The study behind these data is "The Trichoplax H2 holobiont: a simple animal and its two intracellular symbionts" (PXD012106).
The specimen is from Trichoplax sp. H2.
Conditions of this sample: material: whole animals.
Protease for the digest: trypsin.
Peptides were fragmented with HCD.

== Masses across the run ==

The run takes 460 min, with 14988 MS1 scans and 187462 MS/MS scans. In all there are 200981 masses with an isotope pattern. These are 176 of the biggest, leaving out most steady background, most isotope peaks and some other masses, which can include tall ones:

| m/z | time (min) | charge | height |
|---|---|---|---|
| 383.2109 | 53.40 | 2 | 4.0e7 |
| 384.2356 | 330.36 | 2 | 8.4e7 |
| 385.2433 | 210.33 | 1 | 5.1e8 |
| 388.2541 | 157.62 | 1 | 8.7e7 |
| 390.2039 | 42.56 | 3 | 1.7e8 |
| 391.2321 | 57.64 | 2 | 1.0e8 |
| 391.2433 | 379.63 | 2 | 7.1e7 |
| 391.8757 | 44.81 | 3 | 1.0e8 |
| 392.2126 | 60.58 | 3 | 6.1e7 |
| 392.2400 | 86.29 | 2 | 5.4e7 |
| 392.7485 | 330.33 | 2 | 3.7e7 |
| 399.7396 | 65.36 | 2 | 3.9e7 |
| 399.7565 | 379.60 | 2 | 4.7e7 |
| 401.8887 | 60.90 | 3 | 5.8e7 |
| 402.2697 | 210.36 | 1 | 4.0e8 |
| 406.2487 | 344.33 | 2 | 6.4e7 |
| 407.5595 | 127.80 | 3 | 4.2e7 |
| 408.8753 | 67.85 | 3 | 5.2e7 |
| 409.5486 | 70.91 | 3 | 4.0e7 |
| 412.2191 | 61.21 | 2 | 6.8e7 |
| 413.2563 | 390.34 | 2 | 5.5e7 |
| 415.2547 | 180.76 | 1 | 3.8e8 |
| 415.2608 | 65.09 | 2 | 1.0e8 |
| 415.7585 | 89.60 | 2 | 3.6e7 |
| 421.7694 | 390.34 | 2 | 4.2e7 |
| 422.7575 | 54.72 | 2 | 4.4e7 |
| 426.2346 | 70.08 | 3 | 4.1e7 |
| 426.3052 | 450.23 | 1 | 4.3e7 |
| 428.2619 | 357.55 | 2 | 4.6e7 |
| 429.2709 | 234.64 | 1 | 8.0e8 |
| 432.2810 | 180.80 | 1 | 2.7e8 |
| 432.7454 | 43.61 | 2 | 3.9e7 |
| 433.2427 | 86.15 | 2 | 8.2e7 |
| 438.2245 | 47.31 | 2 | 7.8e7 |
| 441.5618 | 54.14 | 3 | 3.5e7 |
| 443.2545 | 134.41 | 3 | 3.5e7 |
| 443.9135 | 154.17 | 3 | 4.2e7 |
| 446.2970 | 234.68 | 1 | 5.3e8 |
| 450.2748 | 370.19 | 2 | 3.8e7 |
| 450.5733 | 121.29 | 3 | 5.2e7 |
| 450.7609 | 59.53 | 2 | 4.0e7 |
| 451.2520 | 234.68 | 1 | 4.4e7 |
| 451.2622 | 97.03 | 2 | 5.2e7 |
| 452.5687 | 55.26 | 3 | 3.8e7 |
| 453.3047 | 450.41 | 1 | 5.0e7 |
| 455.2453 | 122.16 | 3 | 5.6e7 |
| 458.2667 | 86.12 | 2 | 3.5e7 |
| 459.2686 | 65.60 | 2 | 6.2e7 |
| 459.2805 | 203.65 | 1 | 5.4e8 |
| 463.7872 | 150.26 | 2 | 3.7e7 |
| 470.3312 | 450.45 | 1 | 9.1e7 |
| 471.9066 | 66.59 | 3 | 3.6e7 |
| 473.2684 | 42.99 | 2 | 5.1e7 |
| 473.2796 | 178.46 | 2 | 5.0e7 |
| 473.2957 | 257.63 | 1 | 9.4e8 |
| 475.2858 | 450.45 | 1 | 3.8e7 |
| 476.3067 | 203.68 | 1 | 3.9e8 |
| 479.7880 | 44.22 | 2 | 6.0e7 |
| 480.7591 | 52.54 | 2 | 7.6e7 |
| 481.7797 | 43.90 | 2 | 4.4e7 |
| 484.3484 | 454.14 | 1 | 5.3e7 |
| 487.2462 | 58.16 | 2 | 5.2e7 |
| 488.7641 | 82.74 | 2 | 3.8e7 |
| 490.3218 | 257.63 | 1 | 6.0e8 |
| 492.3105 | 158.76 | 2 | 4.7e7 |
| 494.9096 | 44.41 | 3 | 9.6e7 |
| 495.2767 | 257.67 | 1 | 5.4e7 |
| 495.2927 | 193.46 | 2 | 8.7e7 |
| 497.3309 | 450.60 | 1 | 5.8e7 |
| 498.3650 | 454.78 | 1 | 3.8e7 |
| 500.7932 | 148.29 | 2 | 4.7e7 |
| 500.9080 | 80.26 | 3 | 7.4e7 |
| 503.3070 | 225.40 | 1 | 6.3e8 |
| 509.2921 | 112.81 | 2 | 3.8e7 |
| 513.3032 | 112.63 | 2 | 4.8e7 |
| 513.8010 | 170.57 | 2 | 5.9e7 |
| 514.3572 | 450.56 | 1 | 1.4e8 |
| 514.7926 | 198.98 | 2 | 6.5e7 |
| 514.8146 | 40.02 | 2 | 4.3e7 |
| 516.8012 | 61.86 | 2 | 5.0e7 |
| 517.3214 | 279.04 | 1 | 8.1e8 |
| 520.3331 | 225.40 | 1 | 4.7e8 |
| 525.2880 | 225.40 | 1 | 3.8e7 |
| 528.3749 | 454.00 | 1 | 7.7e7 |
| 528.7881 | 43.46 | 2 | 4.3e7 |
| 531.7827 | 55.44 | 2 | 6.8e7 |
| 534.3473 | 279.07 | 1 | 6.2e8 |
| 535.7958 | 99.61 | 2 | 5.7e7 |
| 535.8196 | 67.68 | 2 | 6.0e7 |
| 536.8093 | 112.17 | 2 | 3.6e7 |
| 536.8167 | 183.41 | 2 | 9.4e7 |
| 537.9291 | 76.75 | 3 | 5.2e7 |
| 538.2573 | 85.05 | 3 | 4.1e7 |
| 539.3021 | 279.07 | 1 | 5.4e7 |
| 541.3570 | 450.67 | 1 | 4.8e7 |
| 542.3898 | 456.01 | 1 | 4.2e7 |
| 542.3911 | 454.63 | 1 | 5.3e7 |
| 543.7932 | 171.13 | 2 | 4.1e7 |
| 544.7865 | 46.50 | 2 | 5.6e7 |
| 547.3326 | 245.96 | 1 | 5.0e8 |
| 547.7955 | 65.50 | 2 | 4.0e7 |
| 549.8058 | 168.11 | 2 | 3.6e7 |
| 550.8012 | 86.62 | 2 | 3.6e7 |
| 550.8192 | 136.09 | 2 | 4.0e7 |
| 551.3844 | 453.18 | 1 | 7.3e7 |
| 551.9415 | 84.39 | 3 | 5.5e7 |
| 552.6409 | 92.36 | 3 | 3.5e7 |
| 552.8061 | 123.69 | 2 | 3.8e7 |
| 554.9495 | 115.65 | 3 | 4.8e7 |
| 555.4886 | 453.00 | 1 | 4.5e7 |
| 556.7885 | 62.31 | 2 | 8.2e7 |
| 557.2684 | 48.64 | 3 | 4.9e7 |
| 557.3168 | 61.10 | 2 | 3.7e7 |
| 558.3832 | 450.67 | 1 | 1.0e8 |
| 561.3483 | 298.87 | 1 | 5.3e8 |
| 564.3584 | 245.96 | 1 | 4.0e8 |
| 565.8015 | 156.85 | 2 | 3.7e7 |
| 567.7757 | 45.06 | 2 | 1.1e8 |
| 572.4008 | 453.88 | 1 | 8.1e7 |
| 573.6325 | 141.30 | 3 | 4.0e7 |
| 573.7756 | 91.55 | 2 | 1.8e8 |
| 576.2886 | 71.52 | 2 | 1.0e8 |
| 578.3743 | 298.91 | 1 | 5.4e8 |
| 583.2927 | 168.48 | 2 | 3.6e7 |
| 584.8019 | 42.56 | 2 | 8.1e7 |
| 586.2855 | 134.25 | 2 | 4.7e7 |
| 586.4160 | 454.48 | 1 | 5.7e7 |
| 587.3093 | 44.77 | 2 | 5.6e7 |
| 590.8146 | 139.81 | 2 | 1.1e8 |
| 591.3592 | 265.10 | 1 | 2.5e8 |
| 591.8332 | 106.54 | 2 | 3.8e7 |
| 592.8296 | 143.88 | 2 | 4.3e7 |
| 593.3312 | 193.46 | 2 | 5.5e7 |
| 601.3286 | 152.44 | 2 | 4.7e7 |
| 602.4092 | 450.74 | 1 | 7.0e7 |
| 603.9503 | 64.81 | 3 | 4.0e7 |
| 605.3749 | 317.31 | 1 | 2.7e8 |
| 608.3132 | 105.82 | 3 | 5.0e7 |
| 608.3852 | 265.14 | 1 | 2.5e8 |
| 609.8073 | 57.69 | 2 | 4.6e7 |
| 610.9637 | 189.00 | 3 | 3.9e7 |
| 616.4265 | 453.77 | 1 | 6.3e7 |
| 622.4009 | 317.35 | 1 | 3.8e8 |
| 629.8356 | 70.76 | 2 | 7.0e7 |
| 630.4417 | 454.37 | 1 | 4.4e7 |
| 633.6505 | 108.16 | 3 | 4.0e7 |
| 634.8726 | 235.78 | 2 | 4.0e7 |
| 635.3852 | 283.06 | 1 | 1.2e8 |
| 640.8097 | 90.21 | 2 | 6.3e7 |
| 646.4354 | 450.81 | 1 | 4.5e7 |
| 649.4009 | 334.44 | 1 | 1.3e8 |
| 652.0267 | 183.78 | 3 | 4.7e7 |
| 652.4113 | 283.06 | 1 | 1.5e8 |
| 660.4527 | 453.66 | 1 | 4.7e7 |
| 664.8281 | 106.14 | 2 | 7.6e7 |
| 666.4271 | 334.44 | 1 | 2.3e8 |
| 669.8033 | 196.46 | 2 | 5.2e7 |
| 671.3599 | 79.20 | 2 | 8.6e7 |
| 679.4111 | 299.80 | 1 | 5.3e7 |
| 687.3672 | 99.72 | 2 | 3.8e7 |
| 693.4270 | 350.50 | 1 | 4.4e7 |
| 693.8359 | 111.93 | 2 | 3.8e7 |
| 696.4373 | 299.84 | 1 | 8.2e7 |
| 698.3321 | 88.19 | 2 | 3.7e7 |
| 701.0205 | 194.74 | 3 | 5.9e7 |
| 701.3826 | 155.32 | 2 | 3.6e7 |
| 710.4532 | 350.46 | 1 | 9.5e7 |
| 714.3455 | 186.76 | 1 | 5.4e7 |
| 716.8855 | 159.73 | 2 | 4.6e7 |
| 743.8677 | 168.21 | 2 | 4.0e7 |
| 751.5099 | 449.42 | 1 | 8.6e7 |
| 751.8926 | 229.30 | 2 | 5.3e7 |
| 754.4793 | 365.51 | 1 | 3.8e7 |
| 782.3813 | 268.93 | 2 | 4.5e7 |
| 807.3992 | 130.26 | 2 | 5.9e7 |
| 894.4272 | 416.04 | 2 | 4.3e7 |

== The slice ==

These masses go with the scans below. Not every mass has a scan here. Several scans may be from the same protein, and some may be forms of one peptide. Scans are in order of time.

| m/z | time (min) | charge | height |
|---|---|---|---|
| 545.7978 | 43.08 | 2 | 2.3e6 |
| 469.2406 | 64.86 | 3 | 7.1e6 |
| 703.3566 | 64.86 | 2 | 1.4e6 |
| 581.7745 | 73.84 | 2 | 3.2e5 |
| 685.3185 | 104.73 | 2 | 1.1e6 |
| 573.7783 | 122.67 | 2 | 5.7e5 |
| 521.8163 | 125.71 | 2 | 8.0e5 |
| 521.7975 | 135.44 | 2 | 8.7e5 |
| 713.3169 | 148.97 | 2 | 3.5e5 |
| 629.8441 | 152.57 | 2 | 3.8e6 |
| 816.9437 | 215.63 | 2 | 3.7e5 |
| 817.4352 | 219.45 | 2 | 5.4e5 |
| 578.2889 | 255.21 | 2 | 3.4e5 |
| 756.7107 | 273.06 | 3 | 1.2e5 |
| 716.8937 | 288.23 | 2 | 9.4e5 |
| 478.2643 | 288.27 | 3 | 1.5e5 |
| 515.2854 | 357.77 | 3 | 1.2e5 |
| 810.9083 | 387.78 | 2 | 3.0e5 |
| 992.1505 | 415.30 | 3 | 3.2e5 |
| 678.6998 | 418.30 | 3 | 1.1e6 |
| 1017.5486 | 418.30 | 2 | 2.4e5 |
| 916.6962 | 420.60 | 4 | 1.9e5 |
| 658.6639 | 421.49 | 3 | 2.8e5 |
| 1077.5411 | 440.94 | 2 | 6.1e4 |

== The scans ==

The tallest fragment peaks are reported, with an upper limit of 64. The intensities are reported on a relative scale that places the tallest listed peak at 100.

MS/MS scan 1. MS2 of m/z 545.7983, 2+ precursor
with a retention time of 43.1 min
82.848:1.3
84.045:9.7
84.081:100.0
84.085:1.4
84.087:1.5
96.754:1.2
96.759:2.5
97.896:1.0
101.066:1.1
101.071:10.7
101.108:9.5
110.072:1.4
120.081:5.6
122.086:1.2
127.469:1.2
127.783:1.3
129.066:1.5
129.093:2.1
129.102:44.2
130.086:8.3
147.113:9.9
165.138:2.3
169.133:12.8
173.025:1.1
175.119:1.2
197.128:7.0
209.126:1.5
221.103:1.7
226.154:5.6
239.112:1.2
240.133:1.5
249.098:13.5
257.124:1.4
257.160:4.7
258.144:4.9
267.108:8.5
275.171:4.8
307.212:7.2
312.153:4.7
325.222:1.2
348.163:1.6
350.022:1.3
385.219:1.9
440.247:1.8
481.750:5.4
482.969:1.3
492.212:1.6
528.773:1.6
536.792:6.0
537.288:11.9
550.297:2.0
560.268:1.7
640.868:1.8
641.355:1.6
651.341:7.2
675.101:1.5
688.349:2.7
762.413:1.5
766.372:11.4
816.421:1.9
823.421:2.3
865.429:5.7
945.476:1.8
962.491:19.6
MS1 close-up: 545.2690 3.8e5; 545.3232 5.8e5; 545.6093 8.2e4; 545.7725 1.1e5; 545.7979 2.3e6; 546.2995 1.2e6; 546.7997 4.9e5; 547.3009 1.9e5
Proposed peptides:
1) KPVDTFQQK (prob. 0.99)
Source protein: phosphoglucomutase (alpha-D-glucose-1,6-bisphosphate-dependent) (TRIADDRAFT_29275, B3S4S6, Trichoplax adhaerens)
Peak labels:
84.08: imm K-NH3
129.10: y1-H2O
962.49: y8
537.29: prec-NH3++
766.37: y6
101.07: imm Q
147.11: y1
84.05: imm Q-NH3
101.11: a1
130.09: y1-NH3
651.34: y5
307.21: b3-H2O
536.79: prec-H2O++
865.43: y7
226.15: b2
120.08: imm F
481.75: y8++
258.14: y2-NH3
275.17: y2
257.16: y2-H2O
312.15: int(PVD)
550.30: y4
816.42: b7
385.22: y3-H2O
440.25: b4
560.27: int(PVDTF)
209.13: b2-NH3
325.22: b3

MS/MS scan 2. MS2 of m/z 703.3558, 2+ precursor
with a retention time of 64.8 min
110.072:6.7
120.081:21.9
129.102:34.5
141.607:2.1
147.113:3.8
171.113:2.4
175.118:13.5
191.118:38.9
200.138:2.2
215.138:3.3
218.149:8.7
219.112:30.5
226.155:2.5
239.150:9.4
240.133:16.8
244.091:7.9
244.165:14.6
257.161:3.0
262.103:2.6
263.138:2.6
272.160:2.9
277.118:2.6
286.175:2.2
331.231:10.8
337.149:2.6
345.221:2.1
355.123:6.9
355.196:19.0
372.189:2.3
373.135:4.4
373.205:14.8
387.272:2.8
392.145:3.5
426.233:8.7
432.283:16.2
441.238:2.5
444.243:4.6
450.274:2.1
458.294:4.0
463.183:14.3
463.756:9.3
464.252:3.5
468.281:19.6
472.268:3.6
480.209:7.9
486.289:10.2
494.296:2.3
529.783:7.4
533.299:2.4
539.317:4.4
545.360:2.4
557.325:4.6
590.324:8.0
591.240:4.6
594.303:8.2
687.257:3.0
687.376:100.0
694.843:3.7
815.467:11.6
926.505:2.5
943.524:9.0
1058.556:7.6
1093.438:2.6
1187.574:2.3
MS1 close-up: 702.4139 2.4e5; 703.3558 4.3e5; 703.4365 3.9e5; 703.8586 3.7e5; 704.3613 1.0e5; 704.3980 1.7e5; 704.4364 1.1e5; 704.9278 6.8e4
Proposed peptides:
1) AFEDQKPGTSGLR (prob. 0.99)
Source protein: phosphoglucomutase (alpha-D-glucose-1,6-bisphosphate-dependent) (TRIADDRAFT_29275, B3S4S6, Trichoplax adhaerens)
Peak labels:
687.38: y7
191.12: a2
219.11: b2
120.08: imm F
463.18: b4
175.12: y1
815.47: y8
463.76: y9-NH3++
943.52: y9
594.30: y11++
590.32: y6
244.09: int(DQ)
1058.56: y10
529.78: y10++
355.12: int(EDQ-H2O)
591.24: b5
373.14: int(EDQ)
694.84: prec-NH3++
472.27: y9++
392.15: int(FED)
257.16: int(QK)
277.12: int(FE)
926.51: y9-NH3
226.16: int(KP)
533.30: y5
171.11: int(GL)
372.19: int(DQK)
345.22: y3

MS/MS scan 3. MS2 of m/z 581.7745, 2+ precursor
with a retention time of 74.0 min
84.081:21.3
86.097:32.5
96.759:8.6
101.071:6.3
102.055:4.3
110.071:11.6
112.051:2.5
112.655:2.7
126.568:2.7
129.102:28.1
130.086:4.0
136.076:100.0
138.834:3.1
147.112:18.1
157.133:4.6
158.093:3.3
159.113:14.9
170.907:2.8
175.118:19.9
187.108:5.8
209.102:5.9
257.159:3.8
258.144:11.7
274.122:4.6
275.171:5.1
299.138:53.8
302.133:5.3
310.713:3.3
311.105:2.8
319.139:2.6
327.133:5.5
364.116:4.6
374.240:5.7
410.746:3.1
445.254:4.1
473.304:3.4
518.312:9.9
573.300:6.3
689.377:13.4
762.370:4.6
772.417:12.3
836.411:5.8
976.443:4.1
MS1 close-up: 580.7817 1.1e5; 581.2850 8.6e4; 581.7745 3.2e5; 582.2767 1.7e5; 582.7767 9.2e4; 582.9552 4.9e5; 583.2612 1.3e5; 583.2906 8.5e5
Proposed peptides:
1) YYM[Oxidation]TDVVQK (prob. 0.99)
Source protein: phosphoglucomutase (alpha-D-glucose-1,6-bisphosphate-dependent) (TRIADDRAFT_29275, B3S4S6, Trichoplax adhaerens)
Peak labels:
136.08: imm Y
299.14: a2
129.10: y1-H2O
84.08: imm K-NH3
147.11: y1
689.38: y6
772.42: y7-CH4SO
258.14: y2-NH3
101.07: imm Q
836.41: y7
374.24: y3
327.13: b2
275.17: y2
364.12: int(M[Oxidation]TD)
130.09: y1-NH3
257.16: y2-H2O
473.30: y4
311.11: int(YM[Oxidation])

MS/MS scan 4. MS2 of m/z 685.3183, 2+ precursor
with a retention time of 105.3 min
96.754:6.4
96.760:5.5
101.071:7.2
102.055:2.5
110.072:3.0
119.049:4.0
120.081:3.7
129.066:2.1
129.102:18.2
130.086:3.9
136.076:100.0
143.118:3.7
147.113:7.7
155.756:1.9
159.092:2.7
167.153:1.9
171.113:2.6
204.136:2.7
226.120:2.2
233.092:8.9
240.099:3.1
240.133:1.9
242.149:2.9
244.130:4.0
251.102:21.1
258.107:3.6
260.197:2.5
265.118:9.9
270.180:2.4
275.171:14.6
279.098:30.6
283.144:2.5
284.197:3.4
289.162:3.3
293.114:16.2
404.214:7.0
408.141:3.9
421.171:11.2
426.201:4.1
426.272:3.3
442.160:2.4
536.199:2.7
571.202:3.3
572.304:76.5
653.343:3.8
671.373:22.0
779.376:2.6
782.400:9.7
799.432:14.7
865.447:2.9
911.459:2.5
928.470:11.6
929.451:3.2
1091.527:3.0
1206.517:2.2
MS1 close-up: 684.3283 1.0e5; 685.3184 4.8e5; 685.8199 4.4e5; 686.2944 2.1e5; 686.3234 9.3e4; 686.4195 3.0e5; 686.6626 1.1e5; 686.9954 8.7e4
Proposed peptides:
1) YDYEQVPAEGAK (prob. 0.99)
Source protein: phosphoglucomutase (alpha-D-glucose-1,6-bisphosphate-dependent) (TRIADDRAFT_29275, B3S4S6, Trichoplax adhaerens)
Peak labels:
136.08: imm Y
572.30: y6
279.10: b2
671.37: y7
251.10: a2
129.10: y1-H2O
293.11: int(YE)
799.43: y8
275.17: y3
928.47: y9
421.17: int(YEQ)
265.12: int(YE-CO)
782.40: y8-NH3
147.11: y1
101.07: imm Q
404.21: y4
426.20: int(PAEGA)
408.14: int(DYE)
130.09: y1-NH3
258.11: int(EQ)
571.20: b4
240.10: int(EQ-H2O)
1091.53: y10
536.20: int(DYEQ)
102.06: imm E
442.16: b3
129.07: int(GA)

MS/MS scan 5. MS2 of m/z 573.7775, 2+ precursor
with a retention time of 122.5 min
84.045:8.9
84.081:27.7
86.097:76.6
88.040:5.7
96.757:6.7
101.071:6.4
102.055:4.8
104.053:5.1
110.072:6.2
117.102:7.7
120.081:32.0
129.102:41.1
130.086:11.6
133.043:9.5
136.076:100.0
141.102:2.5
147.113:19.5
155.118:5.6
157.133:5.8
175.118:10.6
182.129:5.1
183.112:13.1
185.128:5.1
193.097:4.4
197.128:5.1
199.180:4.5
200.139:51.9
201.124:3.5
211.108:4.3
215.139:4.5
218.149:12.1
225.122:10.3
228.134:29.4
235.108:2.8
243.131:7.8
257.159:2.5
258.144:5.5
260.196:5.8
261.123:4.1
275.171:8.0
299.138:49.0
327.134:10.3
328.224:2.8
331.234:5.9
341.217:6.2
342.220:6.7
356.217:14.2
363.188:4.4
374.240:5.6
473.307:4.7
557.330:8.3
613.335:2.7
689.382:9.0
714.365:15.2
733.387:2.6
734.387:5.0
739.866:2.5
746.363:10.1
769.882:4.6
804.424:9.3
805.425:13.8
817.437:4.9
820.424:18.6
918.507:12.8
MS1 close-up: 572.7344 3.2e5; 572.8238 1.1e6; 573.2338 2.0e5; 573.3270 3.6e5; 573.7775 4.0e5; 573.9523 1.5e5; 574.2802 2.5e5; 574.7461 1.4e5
Compared with scan 3, the neutral mass is about 15.99 Da lighter. Shared peaks include scan 3's b2, y1, y2, y3, y4 and y6. Moved by the same mass: scan 3's y7 to 820.42.
Proposed peptides:
1) YYMTDVVQK (prob. 0.99)
Source protein: phosphoglucomutase (alpha-D-glucose-1,6-bisphosphate-dependent) (TRIADDRAFT_29275, B3S4S6, Trichoplax adhaerens)
Peak labels:
136.08: imm Y
299.14: a2
129.10: y1-H2O
84.08: imm K-NH3
147.11: y1
820.42: y7
130.09: y1-NH3
327.13: b2
689.38: y6
84.05: imm Q-NH3
275.17: y2
101.07: imm Q
88.04: imm D
374.24: y3
258.14: y2-NH3
104.05: imm M
473.31: y4
257.16: y2-H2O

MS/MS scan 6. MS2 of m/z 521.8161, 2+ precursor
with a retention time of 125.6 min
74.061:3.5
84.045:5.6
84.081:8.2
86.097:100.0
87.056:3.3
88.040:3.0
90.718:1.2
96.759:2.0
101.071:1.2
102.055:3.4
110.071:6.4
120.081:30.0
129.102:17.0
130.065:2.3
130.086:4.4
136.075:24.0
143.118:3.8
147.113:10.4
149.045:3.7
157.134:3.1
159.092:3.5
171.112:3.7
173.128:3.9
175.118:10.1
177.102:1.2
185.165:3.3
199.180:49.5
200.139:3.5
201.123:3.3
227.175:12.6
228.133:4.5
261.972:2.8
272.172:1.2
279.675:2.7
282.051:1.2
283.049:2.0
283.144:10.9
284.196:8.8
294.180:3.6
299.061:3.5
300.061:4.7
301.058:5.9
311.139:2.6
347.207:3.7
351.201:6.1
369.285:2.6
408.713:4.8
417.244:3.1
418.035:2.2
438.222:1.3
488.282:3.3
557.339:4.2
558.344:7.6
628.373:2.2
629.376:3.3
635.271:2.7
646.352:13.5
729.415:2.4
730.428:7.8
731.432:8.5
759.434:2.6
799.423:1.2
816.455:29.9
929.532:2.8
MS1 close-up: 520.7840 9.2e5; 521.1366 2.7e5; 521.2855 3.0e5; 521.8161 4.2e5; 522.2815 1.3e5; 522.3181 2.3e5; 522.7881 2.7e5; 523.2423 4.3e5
Proposed peptides:
1) IIGISAANGVK (prob. 0.99)
Source protein: phosphoglucomutase (alpha-D-glucose-1,6-bisphosphate-dependent) (TRIADDRAFT_29275, B3S4S6, Trichoplax adhaerens)
Peak labels:
86.10: imm L/I
199.18: a2
816.46: y9
129.10: y1-H2O
646.35: y7
227.18: b2
147.11: y1
284.20: b3
84.08: imm K-NH3
130.09: y1-NH3
173.13: int(IS-CO)
143.12: int(IG-CO)
171.11: int(IG)
87.06: imm N
488.28: y5
201.12: int(IS)
417.24: y4
929.53: y10
759.43: y8
799.42: y9-NH3

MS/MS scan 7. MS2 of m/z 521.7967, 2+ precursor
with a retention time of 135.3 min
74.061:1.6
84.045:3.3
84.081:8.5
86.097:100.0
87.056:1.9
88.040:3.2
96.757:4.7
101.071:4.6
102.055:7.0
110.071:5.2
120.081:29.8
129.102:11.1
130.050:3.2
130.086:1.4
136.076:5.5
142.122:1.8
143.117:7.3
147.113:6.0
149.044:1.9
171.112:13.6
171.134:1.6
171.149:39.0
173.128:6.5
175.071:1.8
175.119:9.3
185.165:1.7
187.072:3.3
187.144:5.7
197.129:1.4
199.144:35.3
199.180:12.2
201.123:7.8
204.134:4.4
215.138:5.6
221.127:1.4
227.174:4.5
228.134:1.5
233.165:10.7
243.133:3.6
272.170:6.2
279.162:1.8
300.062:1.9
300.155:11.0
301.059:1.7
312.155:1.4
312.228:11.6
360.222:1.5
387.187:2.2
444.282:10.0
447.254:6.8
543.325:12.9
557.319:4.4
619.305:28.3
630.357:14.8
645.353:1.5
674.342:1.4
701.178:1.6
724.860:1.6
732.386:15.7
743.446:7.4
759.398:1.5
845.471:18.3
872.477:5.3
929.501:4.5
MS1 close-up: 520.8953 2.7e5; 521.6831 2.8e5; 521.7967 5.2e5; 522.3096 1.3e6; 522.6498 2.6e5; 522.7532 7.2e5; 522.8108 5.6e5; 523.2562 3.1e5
Proposed peptides:
1) LGELSPTGIR (prob. 0.99)
Source protein: MI domain-containing protein (TRIADDRAFT_23262, B3RS05, Trichoplax adhaerens)
Peak labels:
86.10: imm L/I
630.36: y6
171.11: b2
543.33: y5
300.16: b3
175.12: y1
743.45: y7
143.12: a2
102.06: imm E
272.17: y5++
872.48: y8
929.50: y9
84.05: imm E-H2O
387.19: int(GELS)
74.06: imm T
Further peaks fit a co-eluting peptide: VVLIGDSGVGK, 2+, precursor 522.31. Ions: y1 147.11, b2 199.14, y2 204.13, b3 312.23, y4 360.22, y5 447.25, y7 619.31, y8 732.39, y9 845.47

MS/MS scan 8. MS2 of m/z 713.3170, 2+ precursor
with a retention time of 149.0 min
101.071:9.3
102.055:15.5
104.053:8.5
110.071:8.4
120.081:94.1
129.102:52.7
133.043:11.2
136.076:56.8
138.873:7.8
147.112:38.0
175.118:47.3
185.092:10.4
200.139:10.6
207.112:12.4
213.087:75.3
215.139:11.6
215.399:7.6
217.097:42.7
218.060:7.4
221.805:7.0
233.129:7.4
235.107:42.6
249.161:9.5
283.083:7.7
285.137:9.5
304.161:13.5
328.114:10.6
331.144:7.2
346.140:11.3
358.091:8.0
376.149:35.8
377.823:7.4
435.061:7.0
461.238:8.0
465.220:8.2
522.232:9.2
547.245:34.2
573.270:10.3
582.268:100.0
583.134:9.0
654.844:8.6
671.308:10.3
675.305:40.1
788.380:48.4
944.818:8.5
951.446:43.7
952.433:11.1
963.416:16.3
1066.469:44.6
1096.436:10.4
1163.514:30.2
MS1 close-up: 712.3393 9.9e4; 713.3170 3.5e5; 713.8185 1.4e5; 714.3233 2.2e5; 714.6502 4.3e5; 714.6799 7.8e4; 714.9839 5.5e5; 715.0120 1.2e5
Proposed peptides:
1) FDPDYLQNEER (prob. 0.99)
Source protein: MI domain-containing protein (TRIADDRAFT_23262, B3RS05, Trichoplax adhaerens)
Peak labels:
582.27: y9++
120.08: imm F
213.09: int(DP)
136.08: imm Y
788.38: y6
175.12: y1
1066.47: y8
951.45: y7
235.11: a2
675.31: y5
376.15: int(PDY)
547.25: y4
1163.51: y9
102.06: imm E
304.16: y2
328.11: int(DPD)
185.09: int(DP-CO)
573.27: y9-H2O++
101.07: imm Q

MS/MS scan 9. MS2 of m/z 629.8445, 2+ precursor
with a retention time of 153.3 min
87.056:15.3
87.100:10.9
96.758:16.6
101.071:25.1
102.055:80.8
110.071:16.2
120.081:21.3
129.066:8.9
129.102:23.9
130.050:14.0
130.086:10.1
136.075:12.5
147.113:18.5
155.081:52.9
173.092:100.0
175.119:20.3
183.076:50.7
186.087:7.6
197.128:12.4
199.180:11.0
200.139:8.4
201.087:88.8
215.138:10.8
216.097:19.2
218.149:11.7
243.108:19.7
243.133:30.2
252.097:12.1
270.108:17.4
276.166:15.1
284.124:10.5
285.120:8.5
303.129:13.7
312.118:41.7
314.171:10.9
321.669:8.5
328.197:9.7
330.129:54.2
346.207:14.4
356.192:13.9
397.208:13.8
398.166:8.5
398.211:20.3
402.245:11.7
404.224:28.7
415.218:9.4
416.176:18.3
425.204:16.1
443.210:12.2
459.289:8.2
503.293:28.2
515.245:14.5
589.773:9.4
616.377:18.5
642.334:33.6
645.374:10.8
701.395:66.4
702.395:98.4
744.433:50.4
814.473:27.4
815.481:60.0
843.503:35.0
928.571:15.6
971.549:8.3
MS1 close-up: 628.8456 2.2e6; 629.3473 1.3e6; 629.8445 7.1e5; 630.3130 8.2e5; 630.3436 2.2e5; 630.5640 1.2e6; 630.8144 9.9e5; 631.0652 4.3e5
Proposed peptides:
1) [Acetyl]-ASSQVQIVQTR (prob. 0.90)
Source protein: phosphoglucomutase (alpha-D-glucose-1,6-bisphosphate-dependent) (TRIADDRAFT_29275, B3S4S6, Trichoplax adhaerens)
Peak labels:
173.09: a2
201.09: b2
183.08: b2-H2O
744.43: y6
843.50: y7
404.22: y3
503.29: y4
101.07: imm Q
175.12: y1
616.38: y5
416.18: b4
270.11: b3-H2O
276.17: y2
515.25: b5
356.19: int(QVQ)
303.13: int(SSQ)
398.17: b4-H2O
285.12: int(SSQ-H2O)
Further peaks fit a co-eluting peptide: EAELLGANLQAK, 2+, precursor 628.85. Ions: y1 147.11, y2 218.15, b3 330.13, y3 346.21, b4 443.21, y4 459.29, y7 701.40, y8 814.47

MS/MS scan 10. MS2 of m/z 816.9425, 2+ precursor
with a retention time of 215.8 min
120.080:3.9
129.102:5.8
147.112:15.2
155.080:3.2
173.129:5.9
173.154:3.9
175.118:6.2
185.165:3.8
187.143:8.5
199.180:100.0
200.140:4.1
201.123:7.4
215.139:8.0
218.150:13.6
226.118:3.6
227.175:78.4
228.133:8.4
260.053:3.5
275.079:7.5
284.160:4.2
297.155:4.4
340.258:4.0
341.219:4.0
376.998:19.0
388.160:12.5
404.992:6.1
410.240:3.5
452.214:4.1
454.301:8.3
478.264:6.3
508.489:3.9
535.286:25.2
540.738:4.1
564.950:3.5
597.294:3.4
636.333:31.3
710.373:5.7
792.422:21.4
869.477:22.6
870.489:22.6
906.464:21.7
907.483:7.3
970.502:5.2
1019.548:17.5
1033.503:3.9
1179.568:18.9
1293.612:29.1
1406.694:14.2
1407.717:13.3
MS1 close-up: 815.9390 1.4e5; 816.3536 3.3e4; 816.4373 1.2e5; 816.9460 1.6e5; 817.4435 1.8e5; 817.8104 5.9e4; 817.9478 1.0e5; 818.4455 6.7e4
Proposed peptides:
1) IIINC[Carbamidomethyl]LNGVTGPYAK (prob. 0.99)
Source protein: phosphoglucomutase (alpha-D-glucose-1,6-bisphosphate-dependent) (TRIADDRAFT_29275, B3S4S6, Trichoplax adhaerens)
Peak labels:
199.18: a2
227.18: b2
636.33: y6
1293.61: y12
535.29: y5
906.46: y9
792.42: y8
1179.57: y11
1019.55: y10
147.11: y1
1406.69: y13
218.15: y2
228.13: int(IN)
454.30: b4
275.08: int(NC[Carbamidomethyl])
201.12: y2-NH3
478.26: y4
129.10: y1-H2O
200.14: y2-H2O
341.22: int(IIN)
340.26: b3
155.08: int(GP)

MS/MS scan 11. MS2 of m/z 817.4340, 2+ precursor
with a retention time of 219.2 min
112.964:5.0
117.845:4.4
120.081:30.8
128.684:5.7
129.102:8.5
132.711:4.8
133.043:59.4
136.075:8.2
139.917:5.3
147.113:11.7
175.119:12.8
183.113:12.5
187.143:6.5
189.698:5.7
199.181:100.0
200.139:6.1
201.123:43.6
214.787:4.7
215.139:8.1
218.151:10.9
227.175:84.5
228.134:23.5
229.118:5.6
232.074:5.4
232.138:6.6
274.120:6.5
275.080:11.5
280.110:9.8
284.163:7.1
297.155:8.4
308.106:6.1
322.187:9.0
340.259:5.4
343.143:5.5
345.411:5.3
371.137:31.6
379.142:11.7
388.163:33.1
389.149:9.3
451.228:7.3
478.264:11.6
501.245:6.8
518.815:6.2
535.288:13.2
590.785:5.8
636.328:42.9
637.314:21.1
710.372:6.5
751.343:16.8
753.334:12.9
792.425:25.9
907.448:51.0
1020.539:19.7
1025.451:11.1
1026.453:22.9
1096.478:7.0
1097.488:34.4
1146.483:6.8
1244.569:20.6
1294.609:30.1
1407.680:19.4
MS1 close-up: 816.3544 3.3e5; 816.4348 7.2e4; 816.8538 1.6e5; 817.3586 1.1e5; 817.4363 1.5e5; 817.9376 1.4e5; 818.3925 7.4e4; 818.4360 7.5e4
Against scan 10, this peptide measures about 0.98 Da heavier. Recurring here: scan 10's b2, b3, y1, y2, y4, y5, y6 and y8. Shifted by that mass: that scan's y9 to 907.45, y10 to 1020.54, y12 to 1294.61, y13 to 1407.68.
Proposed peptides:
1) IIINC[Carbamidomethyl]LN[Deamidated]GVTGPYAK (prob. 0.99)
Source protein: phosphoglucomutase (alpha-D-glucose-1,6-bisphosphate-dependent) (TRIADDRAFT_29275, B3S4S6, Trichoplax adhaerens)
Peak labels:
199.18: a2
227.18: b2
133.04: imm C(cam)
907.45: y9
201.12: y2-NH3
636.33: y6
388.16: int(INC[Carbamidomethyl])
1294.61: y12
792.43: y8
228.13: int(IN)
1020.54: y10
1407.68: y13
535.29: y5
147.11: y1
478.26: y4
275.08: int(NC[Carbamidomethyl])
218.15: y2
389.15: int(C[Carbamidomethyl]LN[Deamidated])
129.10: y1-H2O
136.08: imm Y
501.25: int(IINC[Carbamidomethyl])
274.12: int(C[Carbamidomethyl]L)
200.14: y2-H2O
590.79: y11++
229.12: int(LN[Deamidated])
340.26: b3

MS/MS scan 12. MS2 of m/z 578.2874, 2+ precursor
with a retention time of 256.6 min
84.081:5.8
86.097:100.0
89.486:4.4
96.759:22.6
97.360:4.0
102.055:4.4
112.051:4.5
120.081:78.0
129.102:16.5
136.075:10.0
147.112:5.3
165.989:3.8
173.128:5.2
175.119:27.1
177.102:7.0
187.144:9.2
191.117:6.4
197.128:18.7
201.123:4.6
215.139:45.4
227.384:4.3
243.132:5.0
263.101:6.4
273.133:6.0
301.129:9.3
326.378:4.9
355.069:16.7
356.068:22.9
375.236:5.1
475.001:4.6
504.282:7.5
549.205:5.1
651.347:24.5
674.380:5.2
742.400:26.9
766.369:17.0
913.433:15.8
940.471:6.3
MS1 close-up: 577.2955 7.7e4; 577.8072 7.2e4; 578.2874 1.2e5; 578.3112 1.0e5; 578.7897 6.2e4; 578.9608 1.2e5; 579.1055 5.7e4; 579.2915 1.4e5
Proposed peptides:
1) ELFDFESIR (prob. 0.99)
Source protein: phosphoglucomutase (alpha-D-glucose-1,6-bisphosphate-dependent) (TRIADDRAFT_29275, B3S4S6, Trichoplax adhaerens)
Peak labels:
86.10: imm L/I
120.08: imm F
215.14: a2
175.12: y1
651.35: y5
766.37: y6
913.43: y7
504.28: y4
263.10: int(FD)
173.13: int(SI-CO)
375.24: y3
243.13: b2
201.12: int(SI)
102.06: a1

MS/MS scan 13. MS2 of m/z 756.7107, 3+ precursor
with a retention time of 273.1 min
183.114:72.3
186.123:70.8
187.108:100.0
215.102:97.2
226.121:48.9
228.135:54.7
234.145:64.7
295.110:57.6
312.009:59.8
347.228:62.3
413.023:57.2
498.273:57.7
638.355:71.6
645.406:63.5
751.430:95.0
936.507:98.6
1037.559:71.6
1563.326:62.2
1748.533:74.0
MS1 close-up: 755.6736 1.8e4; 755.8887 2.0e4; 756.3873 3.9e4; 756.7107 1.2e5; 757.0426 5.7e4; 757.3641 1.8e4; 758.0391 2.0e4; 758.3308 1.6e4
Proposed peptides:
1) FNSSN[Deamidated]GGPAVEAVTGQIYQISK (prob. 0.65)
2) FN[Deamidated]SSNGGPAVEAVTGQIYQISK (prob. 0.20)
Source protein: phosphoglucomutase (alpha-D-glucose-1,6-bisphosphate-dependent) (TRIADDRAFT_29275, B3S4S6, Trichoplax adhaerens)
Peak labels, assuming the first:
936.51: y8
751.43: y6
638.36: y5
1037.56: y9
234.15: y2
347.23: y3

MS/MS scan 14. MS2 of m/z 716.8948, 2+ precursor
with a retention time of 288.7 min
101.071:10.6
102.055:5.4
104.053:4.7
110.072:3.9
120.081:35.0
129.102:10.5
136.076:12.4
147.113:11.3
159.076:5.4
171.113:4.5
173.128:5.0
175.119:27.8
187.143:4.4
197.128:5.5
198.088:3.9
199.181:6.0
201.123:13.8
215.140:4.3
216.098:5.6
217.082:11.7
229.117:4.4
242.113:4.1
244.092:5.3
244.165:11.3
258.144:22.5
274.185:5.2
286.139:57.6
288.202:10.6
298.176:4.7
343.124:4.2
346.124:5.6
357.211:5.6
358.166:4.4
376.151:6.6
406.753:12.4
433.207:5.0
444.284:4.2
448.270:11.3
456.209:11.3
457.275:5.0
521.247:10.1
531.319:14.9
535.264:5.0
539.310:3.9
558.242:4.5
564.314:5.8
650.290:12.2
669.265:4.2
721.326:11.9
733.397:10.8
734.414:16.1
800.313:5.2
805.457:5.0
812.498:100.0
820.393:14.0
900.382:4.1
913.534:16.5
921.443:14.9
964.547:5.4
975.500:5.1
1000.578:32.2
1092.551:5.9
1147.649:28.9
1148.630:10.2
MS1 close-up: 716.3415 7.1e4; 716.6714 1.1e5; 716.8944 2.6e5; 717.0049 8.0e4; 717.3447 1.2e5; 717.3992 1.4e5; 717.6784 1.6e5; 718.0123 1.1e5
Proposed peptides:
1) DGIFSTPAISAVVR (prob. 0.99)
Source protein: phosphoglucomutase (alpha-D-glucose-1,6-bisphosphate-dependent) (TRIADDRAFT_29275, B3S4S6, Trichoplax adhaerens)
Peak labels:
812.50: y8
286.14: b3
120.08: imm F
1000.58: y10
1147.65: y11
175.12: y1
258.14: a3
913.53: y9
531.32: y5
201.12: int(IS)
406.75: y8++
448.27: y9-H2O++
357.21: int(SAVV)
159.08: int(SA)
274.19: y2
433.21: b4
173.13: int(IS-CO)
457.28: y9++
171.11: int(GI)
Further peaks fit a co-eluting peptide: TDELQDQDIGTEAGLFEIR, 3+, precursor 717.34. Ions: b2 217.08, y2 288.20, b3 346.12, y4 564.31, y6 734.41, y7 805.46

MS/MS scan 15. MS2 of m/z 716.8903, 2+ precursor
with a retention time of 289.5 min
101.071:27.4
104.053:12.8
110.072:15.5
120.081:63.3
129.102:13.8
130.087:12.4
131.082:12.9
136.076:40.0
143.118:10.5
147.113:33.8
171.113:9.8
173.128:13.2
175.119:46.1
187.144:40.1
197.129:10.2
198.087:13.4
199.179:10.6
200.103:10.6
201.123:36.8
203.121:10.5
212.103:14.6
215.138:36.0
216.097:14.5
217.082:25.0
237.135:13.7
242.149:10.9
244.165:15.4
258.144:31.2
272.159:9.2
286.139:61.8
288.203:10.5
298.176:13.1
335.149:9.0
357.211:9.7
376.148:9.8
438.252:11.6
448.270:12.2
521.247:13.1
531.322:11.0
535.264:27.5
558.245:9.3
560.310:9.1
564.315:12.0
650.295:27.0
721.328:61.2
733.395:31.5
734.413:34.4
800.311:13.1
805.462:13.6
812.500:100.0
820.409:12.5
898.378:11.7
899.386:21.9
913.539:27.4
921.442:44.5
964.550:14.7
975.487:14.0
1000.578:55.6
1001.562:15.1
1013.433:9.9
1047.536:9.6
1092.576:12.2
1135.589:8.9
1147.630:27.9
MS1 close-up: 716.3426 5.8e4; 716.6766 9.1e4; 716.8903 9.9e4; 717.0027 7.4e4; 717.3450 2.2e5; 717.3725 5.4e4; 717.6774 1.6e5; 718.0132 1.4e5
The same precursor as scan 14. Recurring here: scan 14's b3, y1, y5, y8, y9, y10 and y11.
Proposed peptides:
1) DGIFSTPAISAVVR (prob. 0.90)
Source protein: phosphoglucomutase (alpha-D-glucose-1,6-bisphosphate-dependent) (TRIADDRAFT_29275, B3S4S6, Trichoplax adhaerens)
Peak labels:
812.50: y8
120.08: imm F
286.14: b3
1000.58: y10
175.12: y1
258.14: a3
1147.63: y11
913.54: y9
448.27: y9-H2O++
531.32: y5
357.21: int(SAVV)
272.16: int(AIS)

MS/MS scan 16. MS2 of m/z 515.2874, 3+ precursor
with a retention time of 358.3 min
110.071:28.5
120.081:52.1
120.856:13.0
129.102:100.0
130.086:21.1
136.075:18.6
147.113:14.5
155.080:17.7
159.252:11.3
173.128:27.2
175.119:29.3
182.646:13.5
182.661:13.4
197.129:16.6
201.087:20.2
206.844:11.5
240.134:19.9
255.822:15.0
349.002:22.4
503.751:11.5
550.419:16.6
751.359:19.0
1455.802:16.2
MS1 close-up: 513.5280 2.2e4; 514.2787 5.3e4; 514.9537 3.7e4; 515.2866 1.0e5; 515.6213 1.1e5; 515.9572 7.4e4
Proposed peptides: no reliable match

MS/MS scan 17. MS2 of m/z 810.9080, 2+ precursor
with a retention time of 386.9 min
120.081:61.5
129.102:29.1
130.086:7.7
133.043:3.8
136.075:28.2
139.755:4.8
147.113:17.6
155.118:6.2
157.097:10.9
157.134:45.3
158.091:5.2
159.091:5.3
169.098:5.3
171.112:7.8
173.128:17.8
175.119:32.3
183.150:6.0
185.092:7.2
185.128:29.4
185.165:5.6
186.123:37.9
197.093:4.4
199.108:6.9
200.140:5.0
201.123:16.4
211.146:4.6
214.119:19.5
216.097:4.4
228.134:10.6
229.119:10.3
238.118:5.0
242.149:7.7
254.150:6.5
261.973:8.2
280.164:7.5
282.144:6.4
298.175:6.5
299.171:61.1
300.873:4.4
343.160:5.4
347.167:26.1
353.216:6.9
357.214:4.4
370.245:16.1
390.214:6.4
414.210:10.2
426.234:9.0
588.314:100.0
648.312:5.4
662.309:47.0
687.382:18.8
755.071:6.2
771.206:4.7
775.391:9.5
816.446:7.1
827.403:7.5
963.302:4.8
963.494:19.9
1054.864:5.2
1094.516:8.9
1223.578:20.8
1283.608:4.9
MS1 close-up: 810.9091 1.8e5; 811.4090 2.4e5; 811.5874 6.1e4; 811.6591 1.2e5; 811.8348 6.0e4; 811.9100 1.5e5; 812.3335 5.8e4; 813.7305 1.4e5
Proposed peptides:
1) ALNVEMFEVPTGWK (prob. 0.99)
Source protein: phosphoglucomutase (alpha-D-glucose-1,6-bisphosphate-dependent) (TRIADDRAFT_29275, B3S4S6, Trichoplax adhaerens)
Peak labels:
588.31: y5
120.08: imm F
299.17: b3
157.13: a2
186.12: int(NV-CO)
185.13: b2
129.10: y1-H2O
1223.58: y10
963.49: y8
214.12: int(NV)
687.38: y6
147.11: y1
201.12: int(VE-CO)
228.13: int(LN)
229.12: int(VE)
775.39: y13++
171.11: int(PT-CO)
130.09: y1-NH3
280.16: int(VPT-H2O)
199.11: int(PT)
298.18: int(VPT)
390.21: y3
282.14: b3-NH3
343.16: int(NVE)
159.09: imm W
200.14: int(LN-CO)

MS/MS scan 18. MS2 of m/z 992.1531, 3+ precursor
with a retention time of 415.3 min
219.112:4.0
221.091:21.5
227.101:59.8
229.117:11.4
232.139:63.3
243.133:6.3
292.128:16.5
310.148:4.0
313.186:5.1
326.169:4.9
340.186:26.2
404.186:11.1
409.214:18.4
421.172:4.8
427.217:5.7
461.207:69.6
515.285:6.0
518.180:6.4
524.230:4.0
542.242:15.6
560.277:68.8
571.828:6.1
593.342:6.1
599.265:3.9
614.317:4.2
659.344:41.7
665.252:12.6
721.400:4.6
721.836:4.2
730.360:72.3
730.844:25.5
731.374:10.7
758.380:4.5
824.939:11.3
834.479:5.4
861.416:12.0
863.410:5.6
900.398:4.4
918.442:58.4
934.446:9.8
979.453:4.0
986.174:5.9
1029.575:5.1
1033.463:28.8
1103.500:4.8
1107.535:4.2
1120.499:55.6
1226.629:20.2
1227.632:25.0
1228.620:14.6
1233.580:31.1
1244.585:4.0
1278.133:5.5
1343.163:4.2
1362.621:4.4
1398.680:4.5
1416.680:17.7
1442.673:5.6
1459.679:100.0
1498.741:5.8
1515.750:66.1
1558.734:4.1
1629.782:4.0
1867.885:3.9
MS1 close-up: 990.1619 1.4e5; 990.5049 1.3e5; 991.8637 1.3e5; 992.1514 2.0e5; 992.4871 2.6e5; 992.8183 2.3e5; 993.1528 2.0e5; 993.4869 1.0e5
Proposed peptides:
1) GYAENFIQAIHTAVPELSDGMAVVGGDGR (prob. 0.99)
Source protein: phosphoglucomutase (alpha-D-glucose-1,6-bisphosphate-dependent) (TRIADDRAFT_29275, B3S4S6, Trichoplax adhaerens)
Peak labels:
1459.68: y15
461.21: y5
560.28: y6
1515.75: b14
232.14: y2
227.10: int(PE)
918.44: y10
1120.50: y12
659.34: y7
1233.58: y13
1033.46: y11
340.19: int(PEL)
221.09: b2
409.21: int(HTAV)
1416.68: b13
292.13: b3
542.24: int(PELSD)
665.25: b6-NH3
861.42: y9
404.19: y4
934.45: y19++
518.18: b5-NH3
243.13: int(EL)
427.22: int(PELS)
313.19: int(IQA)
326.17: int(VPE)
421.17: b4
758.38: b14++
1398.68: b13-H2O
1362.62: y14
721.84: y15-NH3++
1107.54: b10
1558.73: y16
310.15: int(HTA)
1629.78: y17
1867.89: y19
599.27: int(PELSDG)

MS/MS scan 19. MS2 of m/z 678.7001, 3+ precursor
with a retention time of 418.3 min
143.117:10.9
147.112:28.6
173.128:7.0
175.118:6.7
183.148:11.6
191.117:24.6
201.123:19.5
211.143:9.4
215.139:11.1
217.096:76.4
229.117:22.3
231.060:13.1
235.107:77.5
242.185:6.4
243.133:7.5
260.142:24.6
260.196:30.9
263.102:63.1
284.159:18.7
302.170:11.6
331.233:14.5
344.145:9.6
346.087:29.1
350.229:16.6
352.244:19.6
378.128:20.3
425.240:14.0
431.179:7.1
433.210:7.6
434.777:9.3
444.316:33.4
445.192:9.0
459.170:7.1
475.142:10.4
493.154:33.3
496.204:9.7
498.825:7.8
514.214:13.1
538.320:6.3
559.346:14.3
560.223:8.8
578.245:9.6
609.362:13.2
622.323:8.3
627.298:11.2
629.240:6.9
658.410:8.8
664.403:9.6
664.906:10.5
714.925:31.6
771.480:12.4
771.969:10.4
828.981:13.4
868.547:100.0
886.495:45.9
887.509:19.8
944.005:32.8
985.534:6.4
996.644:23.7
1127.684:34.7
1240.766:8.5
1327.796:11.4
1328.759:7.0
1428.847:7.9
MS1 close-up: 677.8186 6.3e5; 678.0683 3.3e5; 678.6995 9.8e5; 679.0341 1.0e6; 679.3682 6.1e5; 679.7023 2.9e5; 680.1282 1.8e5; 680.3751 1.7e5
Proposed peptides:
1) FDDDITSIMKPLVDLALK (prob. 0.99)
Source protein: phosphoglucomutase (alpha-D-glucose-1,6-bisphosphate-dependent) (TRIADDRAFT_29275, B3S4S6, Trichoplax adhaerens)
Peak labels:
868.55: y8
235.11: a2
263.10: b2
886.50: y16++
1127.68: y10
444.32: y4
493.15: b4
944.01: y17++
714.93: y13++
260.20: y2
346.09: int(DDD)
147.11: y1
260.14: int(MK)
996.64: y9
229.12: int(DI)
378.13: b3
201.12: int(SI)
284.16: int(ITS-H2O)
331.23: y3
559.35: y5
425.24: int(PLVD)
828.98: y15++
609.36: int(PLVDLA)
231.06: int(DD)
302.17: int(ITS)
183.15: int(PL-CO)
1327.80: y12
215.14: int(IT)
664.91: y12++ isotope
475.14: b4-H2O
664.40: y12++
344.15: int(DDI)
211.14: int(PL)
434.78: y8++
445.19: int(DDIT)
658.41: y6
1240.77: y11
1428.85: y13
498.83: y9++
433.21: int(TSIM)
459.17: int(DDDI)
173.13: int(SI-CO)
242.19: y2-H2O
538.32: int(PLVDL)

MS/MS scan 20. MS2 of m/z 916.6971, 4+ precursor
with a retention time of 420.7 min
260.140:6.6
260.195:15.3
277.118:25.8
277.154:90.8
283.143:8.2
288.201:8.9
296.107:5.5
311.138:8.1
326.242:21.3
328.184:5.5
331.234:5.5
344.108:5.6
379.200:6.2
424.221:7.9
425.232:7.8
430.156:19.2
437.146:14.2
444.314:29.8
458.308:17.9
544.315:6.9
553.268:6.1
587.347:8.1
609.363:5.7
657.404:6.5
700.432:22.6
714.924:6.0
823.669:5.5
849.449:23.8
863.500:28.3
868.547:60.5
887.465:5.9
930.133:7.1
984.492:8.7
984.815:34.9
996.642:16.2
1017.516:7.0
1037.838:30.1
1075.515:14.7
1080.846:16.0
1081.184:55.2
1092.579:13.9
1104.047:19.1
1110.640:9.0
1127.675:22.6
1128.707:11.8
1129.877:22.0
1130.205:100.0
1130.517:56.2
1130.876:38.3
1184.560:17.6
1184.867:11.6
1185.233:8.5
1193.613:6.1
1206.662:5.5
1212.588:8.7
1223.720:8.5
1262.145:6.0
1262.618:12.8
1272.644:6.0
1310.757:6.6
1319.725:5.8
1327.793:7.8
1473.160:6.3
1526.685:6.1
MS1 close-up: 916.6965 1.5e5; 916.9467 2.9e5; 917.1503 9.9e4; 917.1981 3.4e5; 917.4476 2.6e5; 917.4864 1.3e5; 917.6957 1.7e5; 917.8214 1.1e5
Compared with scan 19, the neutral mass is about 1629.68 Da heavier. The peaks in common include scan 19's y2, y3, y4, y8, y9, y10, y12 and y13++.
Proposed peptides:
1) IYFEC[Carbamidomethyl]YEDQPERFDDDITSIMKPLVDLALK (prob. 0.90)
Source protein: phosphoglucomutase (alpha-D-glucose-1,6-bisphosphate-dependent) (TRIADDRAFT_29275, B3S4S6, Trichoplax adhaerens)
Peak labels:
277.15: b2
868.55: y8
1081.18: y27+++ isotope
1037.84: y26+++
444.31: y4
1127.68: y10
1129.88: y28+++
996.64: y9
1080.85: y27+++
260.20: y2
437.15: int(FEC[Carbamidomethyl])
1110.64: y10-NH3
984.49: y25+++
1223.72: y11-NH3
424.22: b3
1327.79: y12
930.13: y24+++
1310.76: y12-NH3
553.27: b4
714.92: y13++
328.18: int(LVD)
331.23: y3
Further peaks fit a co-eluting peptide: LLVLDEADKLLSMDSNEYLEGLIR, 3+, precursor 917.15. Ions: y2 288.20, b3 326.24, y4 458.31, y5 587.35, y6 700.43, y7 863.50, y10 1193.61

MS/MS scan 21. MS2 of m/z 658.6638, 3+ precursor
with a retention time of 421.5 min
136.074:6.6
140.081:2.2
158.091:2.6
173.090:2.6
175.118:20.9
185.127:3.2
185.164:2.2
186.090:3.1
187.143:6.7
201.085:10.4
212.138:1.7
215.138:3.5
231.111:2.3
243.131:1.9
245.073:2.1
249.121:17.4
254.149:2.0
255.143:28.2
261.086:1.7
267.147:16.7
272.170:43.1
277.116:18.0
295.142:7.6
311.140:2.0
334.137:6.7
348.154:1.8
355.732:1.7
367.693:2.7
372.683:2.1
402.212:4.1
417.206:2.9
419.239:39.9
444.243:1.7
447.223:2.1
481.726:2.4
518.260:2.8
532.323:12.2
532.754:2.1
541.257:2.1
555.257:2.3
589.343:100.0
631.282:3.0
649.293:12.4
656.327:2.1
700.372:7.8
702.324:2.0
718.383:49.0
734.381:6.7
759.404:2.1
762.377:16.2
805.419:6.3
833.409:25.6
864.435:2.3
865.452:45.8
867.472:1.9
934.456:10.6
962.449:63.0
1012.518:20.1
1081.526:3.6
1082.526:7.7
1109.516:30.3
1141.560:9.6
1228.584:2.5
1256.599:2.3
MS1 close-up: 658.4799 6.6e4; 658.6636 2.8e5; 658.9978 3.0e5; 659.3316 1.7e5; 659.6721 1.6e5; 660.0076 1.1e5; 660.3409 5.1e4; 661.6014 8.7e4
Proposed peptides:
1) FRDETLAEFFEGLFPR (prob. 0.99)
Source protein: MI domain-containing protein (TRIADDRAFT_23262, B3RS05, Trichoplax adhaerens)
Peak labels:
589.34: y5
962.45: b8
718.38: y6
865.45: y7
272.17: y2
419.24: y3
1109.52: b9
255.14: y2-NH3
833.41: b7
175.12: y1
1012.52: y8
277.12: int(EF)
249.12: int(EF-CO)
267.15: int(FF-CO)
762.38: b6
649.29: b5
532.32: y4
934.46: a8
201.09: int(AE)
1141.56: y9
700.37: y6-H2O
295.14: int(FF)
334.14: int(FEG)
734.38: a6
187.14: int(TL-CO)
805.42: a7
402.21: y3-NH3
1081.53: a9
215.14: int(TL)
185.13: int(LA)
631.28: b5-H2O
417.21: b7++
158.09: y1-NH3
173.09: int(AE-CO)
1228.58: a10
481.73: b8++
555.26: b9++
1256.60: b10
372.68: b6-H2O++
245.07: int(DE)
447.22: int(FEGL)
348.15: int(AEF)

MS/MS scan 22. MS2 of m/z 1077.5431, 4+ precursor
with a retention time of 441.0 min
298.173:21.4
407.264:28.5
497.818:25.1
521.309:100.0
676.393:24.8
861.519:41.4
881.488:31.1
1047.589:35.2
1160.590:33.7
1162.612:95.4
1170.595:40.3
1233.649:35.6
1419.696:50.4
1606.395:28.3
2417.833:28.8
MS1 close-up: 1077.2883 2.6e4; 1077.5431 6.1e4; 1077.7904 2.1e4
Proposed peptides:
1) DYPTVIEELVLVEESDQITHFLSLDDAADGENILNIFK at M+2 (prob. 0.60)
Source protein: MI domain-containing protein (TRIADDRAFT_23262, B3RS05, Trichoplax adhaerens), if the peptide is right
Peak labels:
521.31: y4
1162.61: y10
861.52: y7
1233.65: y11
1047.59: y9
407.26: y3

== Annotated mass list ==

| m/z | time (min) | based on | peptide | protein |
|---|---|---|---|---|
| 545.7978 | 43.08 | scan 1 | KPVDTFQQK | phosphoglucomutase (alpha-D-glucose-1,6-bisphosphate-dependent) (B3S4S6) |
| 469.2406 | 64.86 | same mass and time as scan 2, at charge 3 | AFEDQKPGTSGLR | phosphoglucomutase (alpha-D-glucose-1,6-bisphosphate-dependent) (B3S4S6) |
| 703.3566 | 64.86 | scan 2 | AFEDQKPGTSGLR | phosphoglucomutase (alpha-D-glucose-1,6-bisphosphate-dependent) (B3S4S6) |
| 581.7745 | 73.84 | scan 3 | YYM[Oxidation]TDVVQK | phosphoglucomutase (alpha-D-glucose-1,6-bisphosphate-dependent) (B3S4S6) |
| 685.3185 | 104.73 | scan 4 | YDYEQVPAEGAK | phosphoglucomutase (alpha-D-glucose-1,6-bisphosphate-dependent) (B3S4S6) |
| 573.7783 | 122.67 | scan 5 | YYMTDVVQK | phosphoglucomutase (alpha-D-glucose-1,6-bisphosphate-dependent) (B3S4S6) |
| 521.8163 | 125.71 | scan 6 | IIGISAANGVK | phosphoglucomutase (alpha-D-glucose-1,6-bisphosphate-dependent) (B3S4S6) |
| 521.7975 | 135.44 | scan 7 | LGELSPTGIR | MI domain-containing protein (B3RS05) |
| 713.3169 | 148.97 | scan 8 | FDPDYLQNEER | MI domain-containing protein (B3RS05) |
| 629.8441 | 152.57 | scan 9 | [Acetyl]-ASSQVQIVQTR | phosphoglucomutase (alpha-D-glucose-1,6-bisphosphate-dependent) (B3S4S6) |
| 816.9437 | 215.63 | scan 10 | IIINC[Carbamidomethyl]LNGVTGPYAK | phosphoglucomutase (alpha-D-glucose-1,6-bisphosphate-dependent) (B3S4S6) |
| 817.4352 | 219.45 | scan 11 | IIINC[Carbamidomethyl]LN[Deamidated]GVTGPYAK | phosphoglucomutase (alpha-D-glucose-1,6-bisphosphate-dependent) (B3S4S6) |
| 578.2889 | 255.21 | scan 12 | ELFDFESIR | phosphoglucomutase (alpha-D-glucose-1,6-bisphosphate-dependent) (B3S4S6) |
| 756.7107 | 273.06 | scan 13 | FNSSN[Deamidated]GGPAVEAVTGQIYQISK (uncertain) | phosphoglucomutase (alpha-D-glucose-1,6-bisphosphate-dependent) (B3S4S6) |
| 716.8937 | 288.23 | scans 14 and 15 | DGIFSTPAISAVVR | phosphoglucomutase (alpha-D-glucose-1,6-bisphosphate-dependent) (B3S4S6) |
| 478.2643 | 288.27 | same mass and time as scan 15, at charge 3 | DGIFSTPAISAVVR | phosphoglucomutase (alpha-D-glucose-1,6-bisphosphate-dependent) (B3S4S6) |
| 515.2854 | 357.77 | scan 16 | unknown | - |
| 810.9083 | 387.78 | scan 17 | ALNVEMFEVPTGWK | phosphoglucomutase (alpha-D-glucose-1,6-bisphosphate-dependent) (B3S4S6) |
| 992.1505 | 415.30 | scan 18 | GYAENFIQAIHTAVPELSDGMAVVGGDGR | phosphoglucomutase (alpha-D-glucose-1,6-bisphosphate-dependent) (B3S4S6) |
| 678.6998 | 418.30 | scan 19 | FDDDITSIMKPLVDLALK | phosphoglucomutase (alpha-D-glucose-1,6-bisphosphate-dependent) (B3S4S6) |
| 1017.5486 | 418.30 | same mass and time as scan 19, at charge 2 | FDDDITSIMKPLVDLALK | phosphoglucomutase (alpha-D-glucose-1,6-bisphosphate-dependent) (B3S4S6) |
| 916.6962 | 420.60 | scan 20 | IYFEC[Carbamidomethyl]YEDQPERFDDDITSIMKPLVDLALK | phosphoglucomutase (alpha-D-glucose-1,6-bisphosphate-dependent) (B3S4S6) |
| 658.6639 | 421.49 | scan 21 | FRDETLAEFFEGLFPR | MI domain-containing protein (B3RS05) |
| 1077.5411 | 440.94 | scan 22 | DYPTVIEELVLVEESDQITHFLSLDDAADGENILNIFK at M+2 (uncertain) | MI domain-containing protein (B3RS05), if the peptide is right |

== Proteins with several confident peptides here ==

- Scans 1, 2, 3, 4, 5, 6, 9, 10, 11, 12, 13, 14, 15, 17, 18, 19 and 20: 14 peptides of phosphoglucomutase (alpha-D-glucose-1,6-bisphosphate-dependent) (TRIADDRAFT_29275, B3S4S6, Trichoplax adhaerens). These scans cover residues 2-83, 90-103, 130-151, 198-206, 220-234, 348-361, 429-440 and 516-545 of its 562 residues.
- Scans 7, 8 and 21: 3 peptides of MI domain-containing protein (TRIADDRAFT_23262, B3RS05, Trichoplax adhaerens). These scans cover residues 182-191, 265-275 and 475-490 of its 590 residues. Scan 22 may belong here too.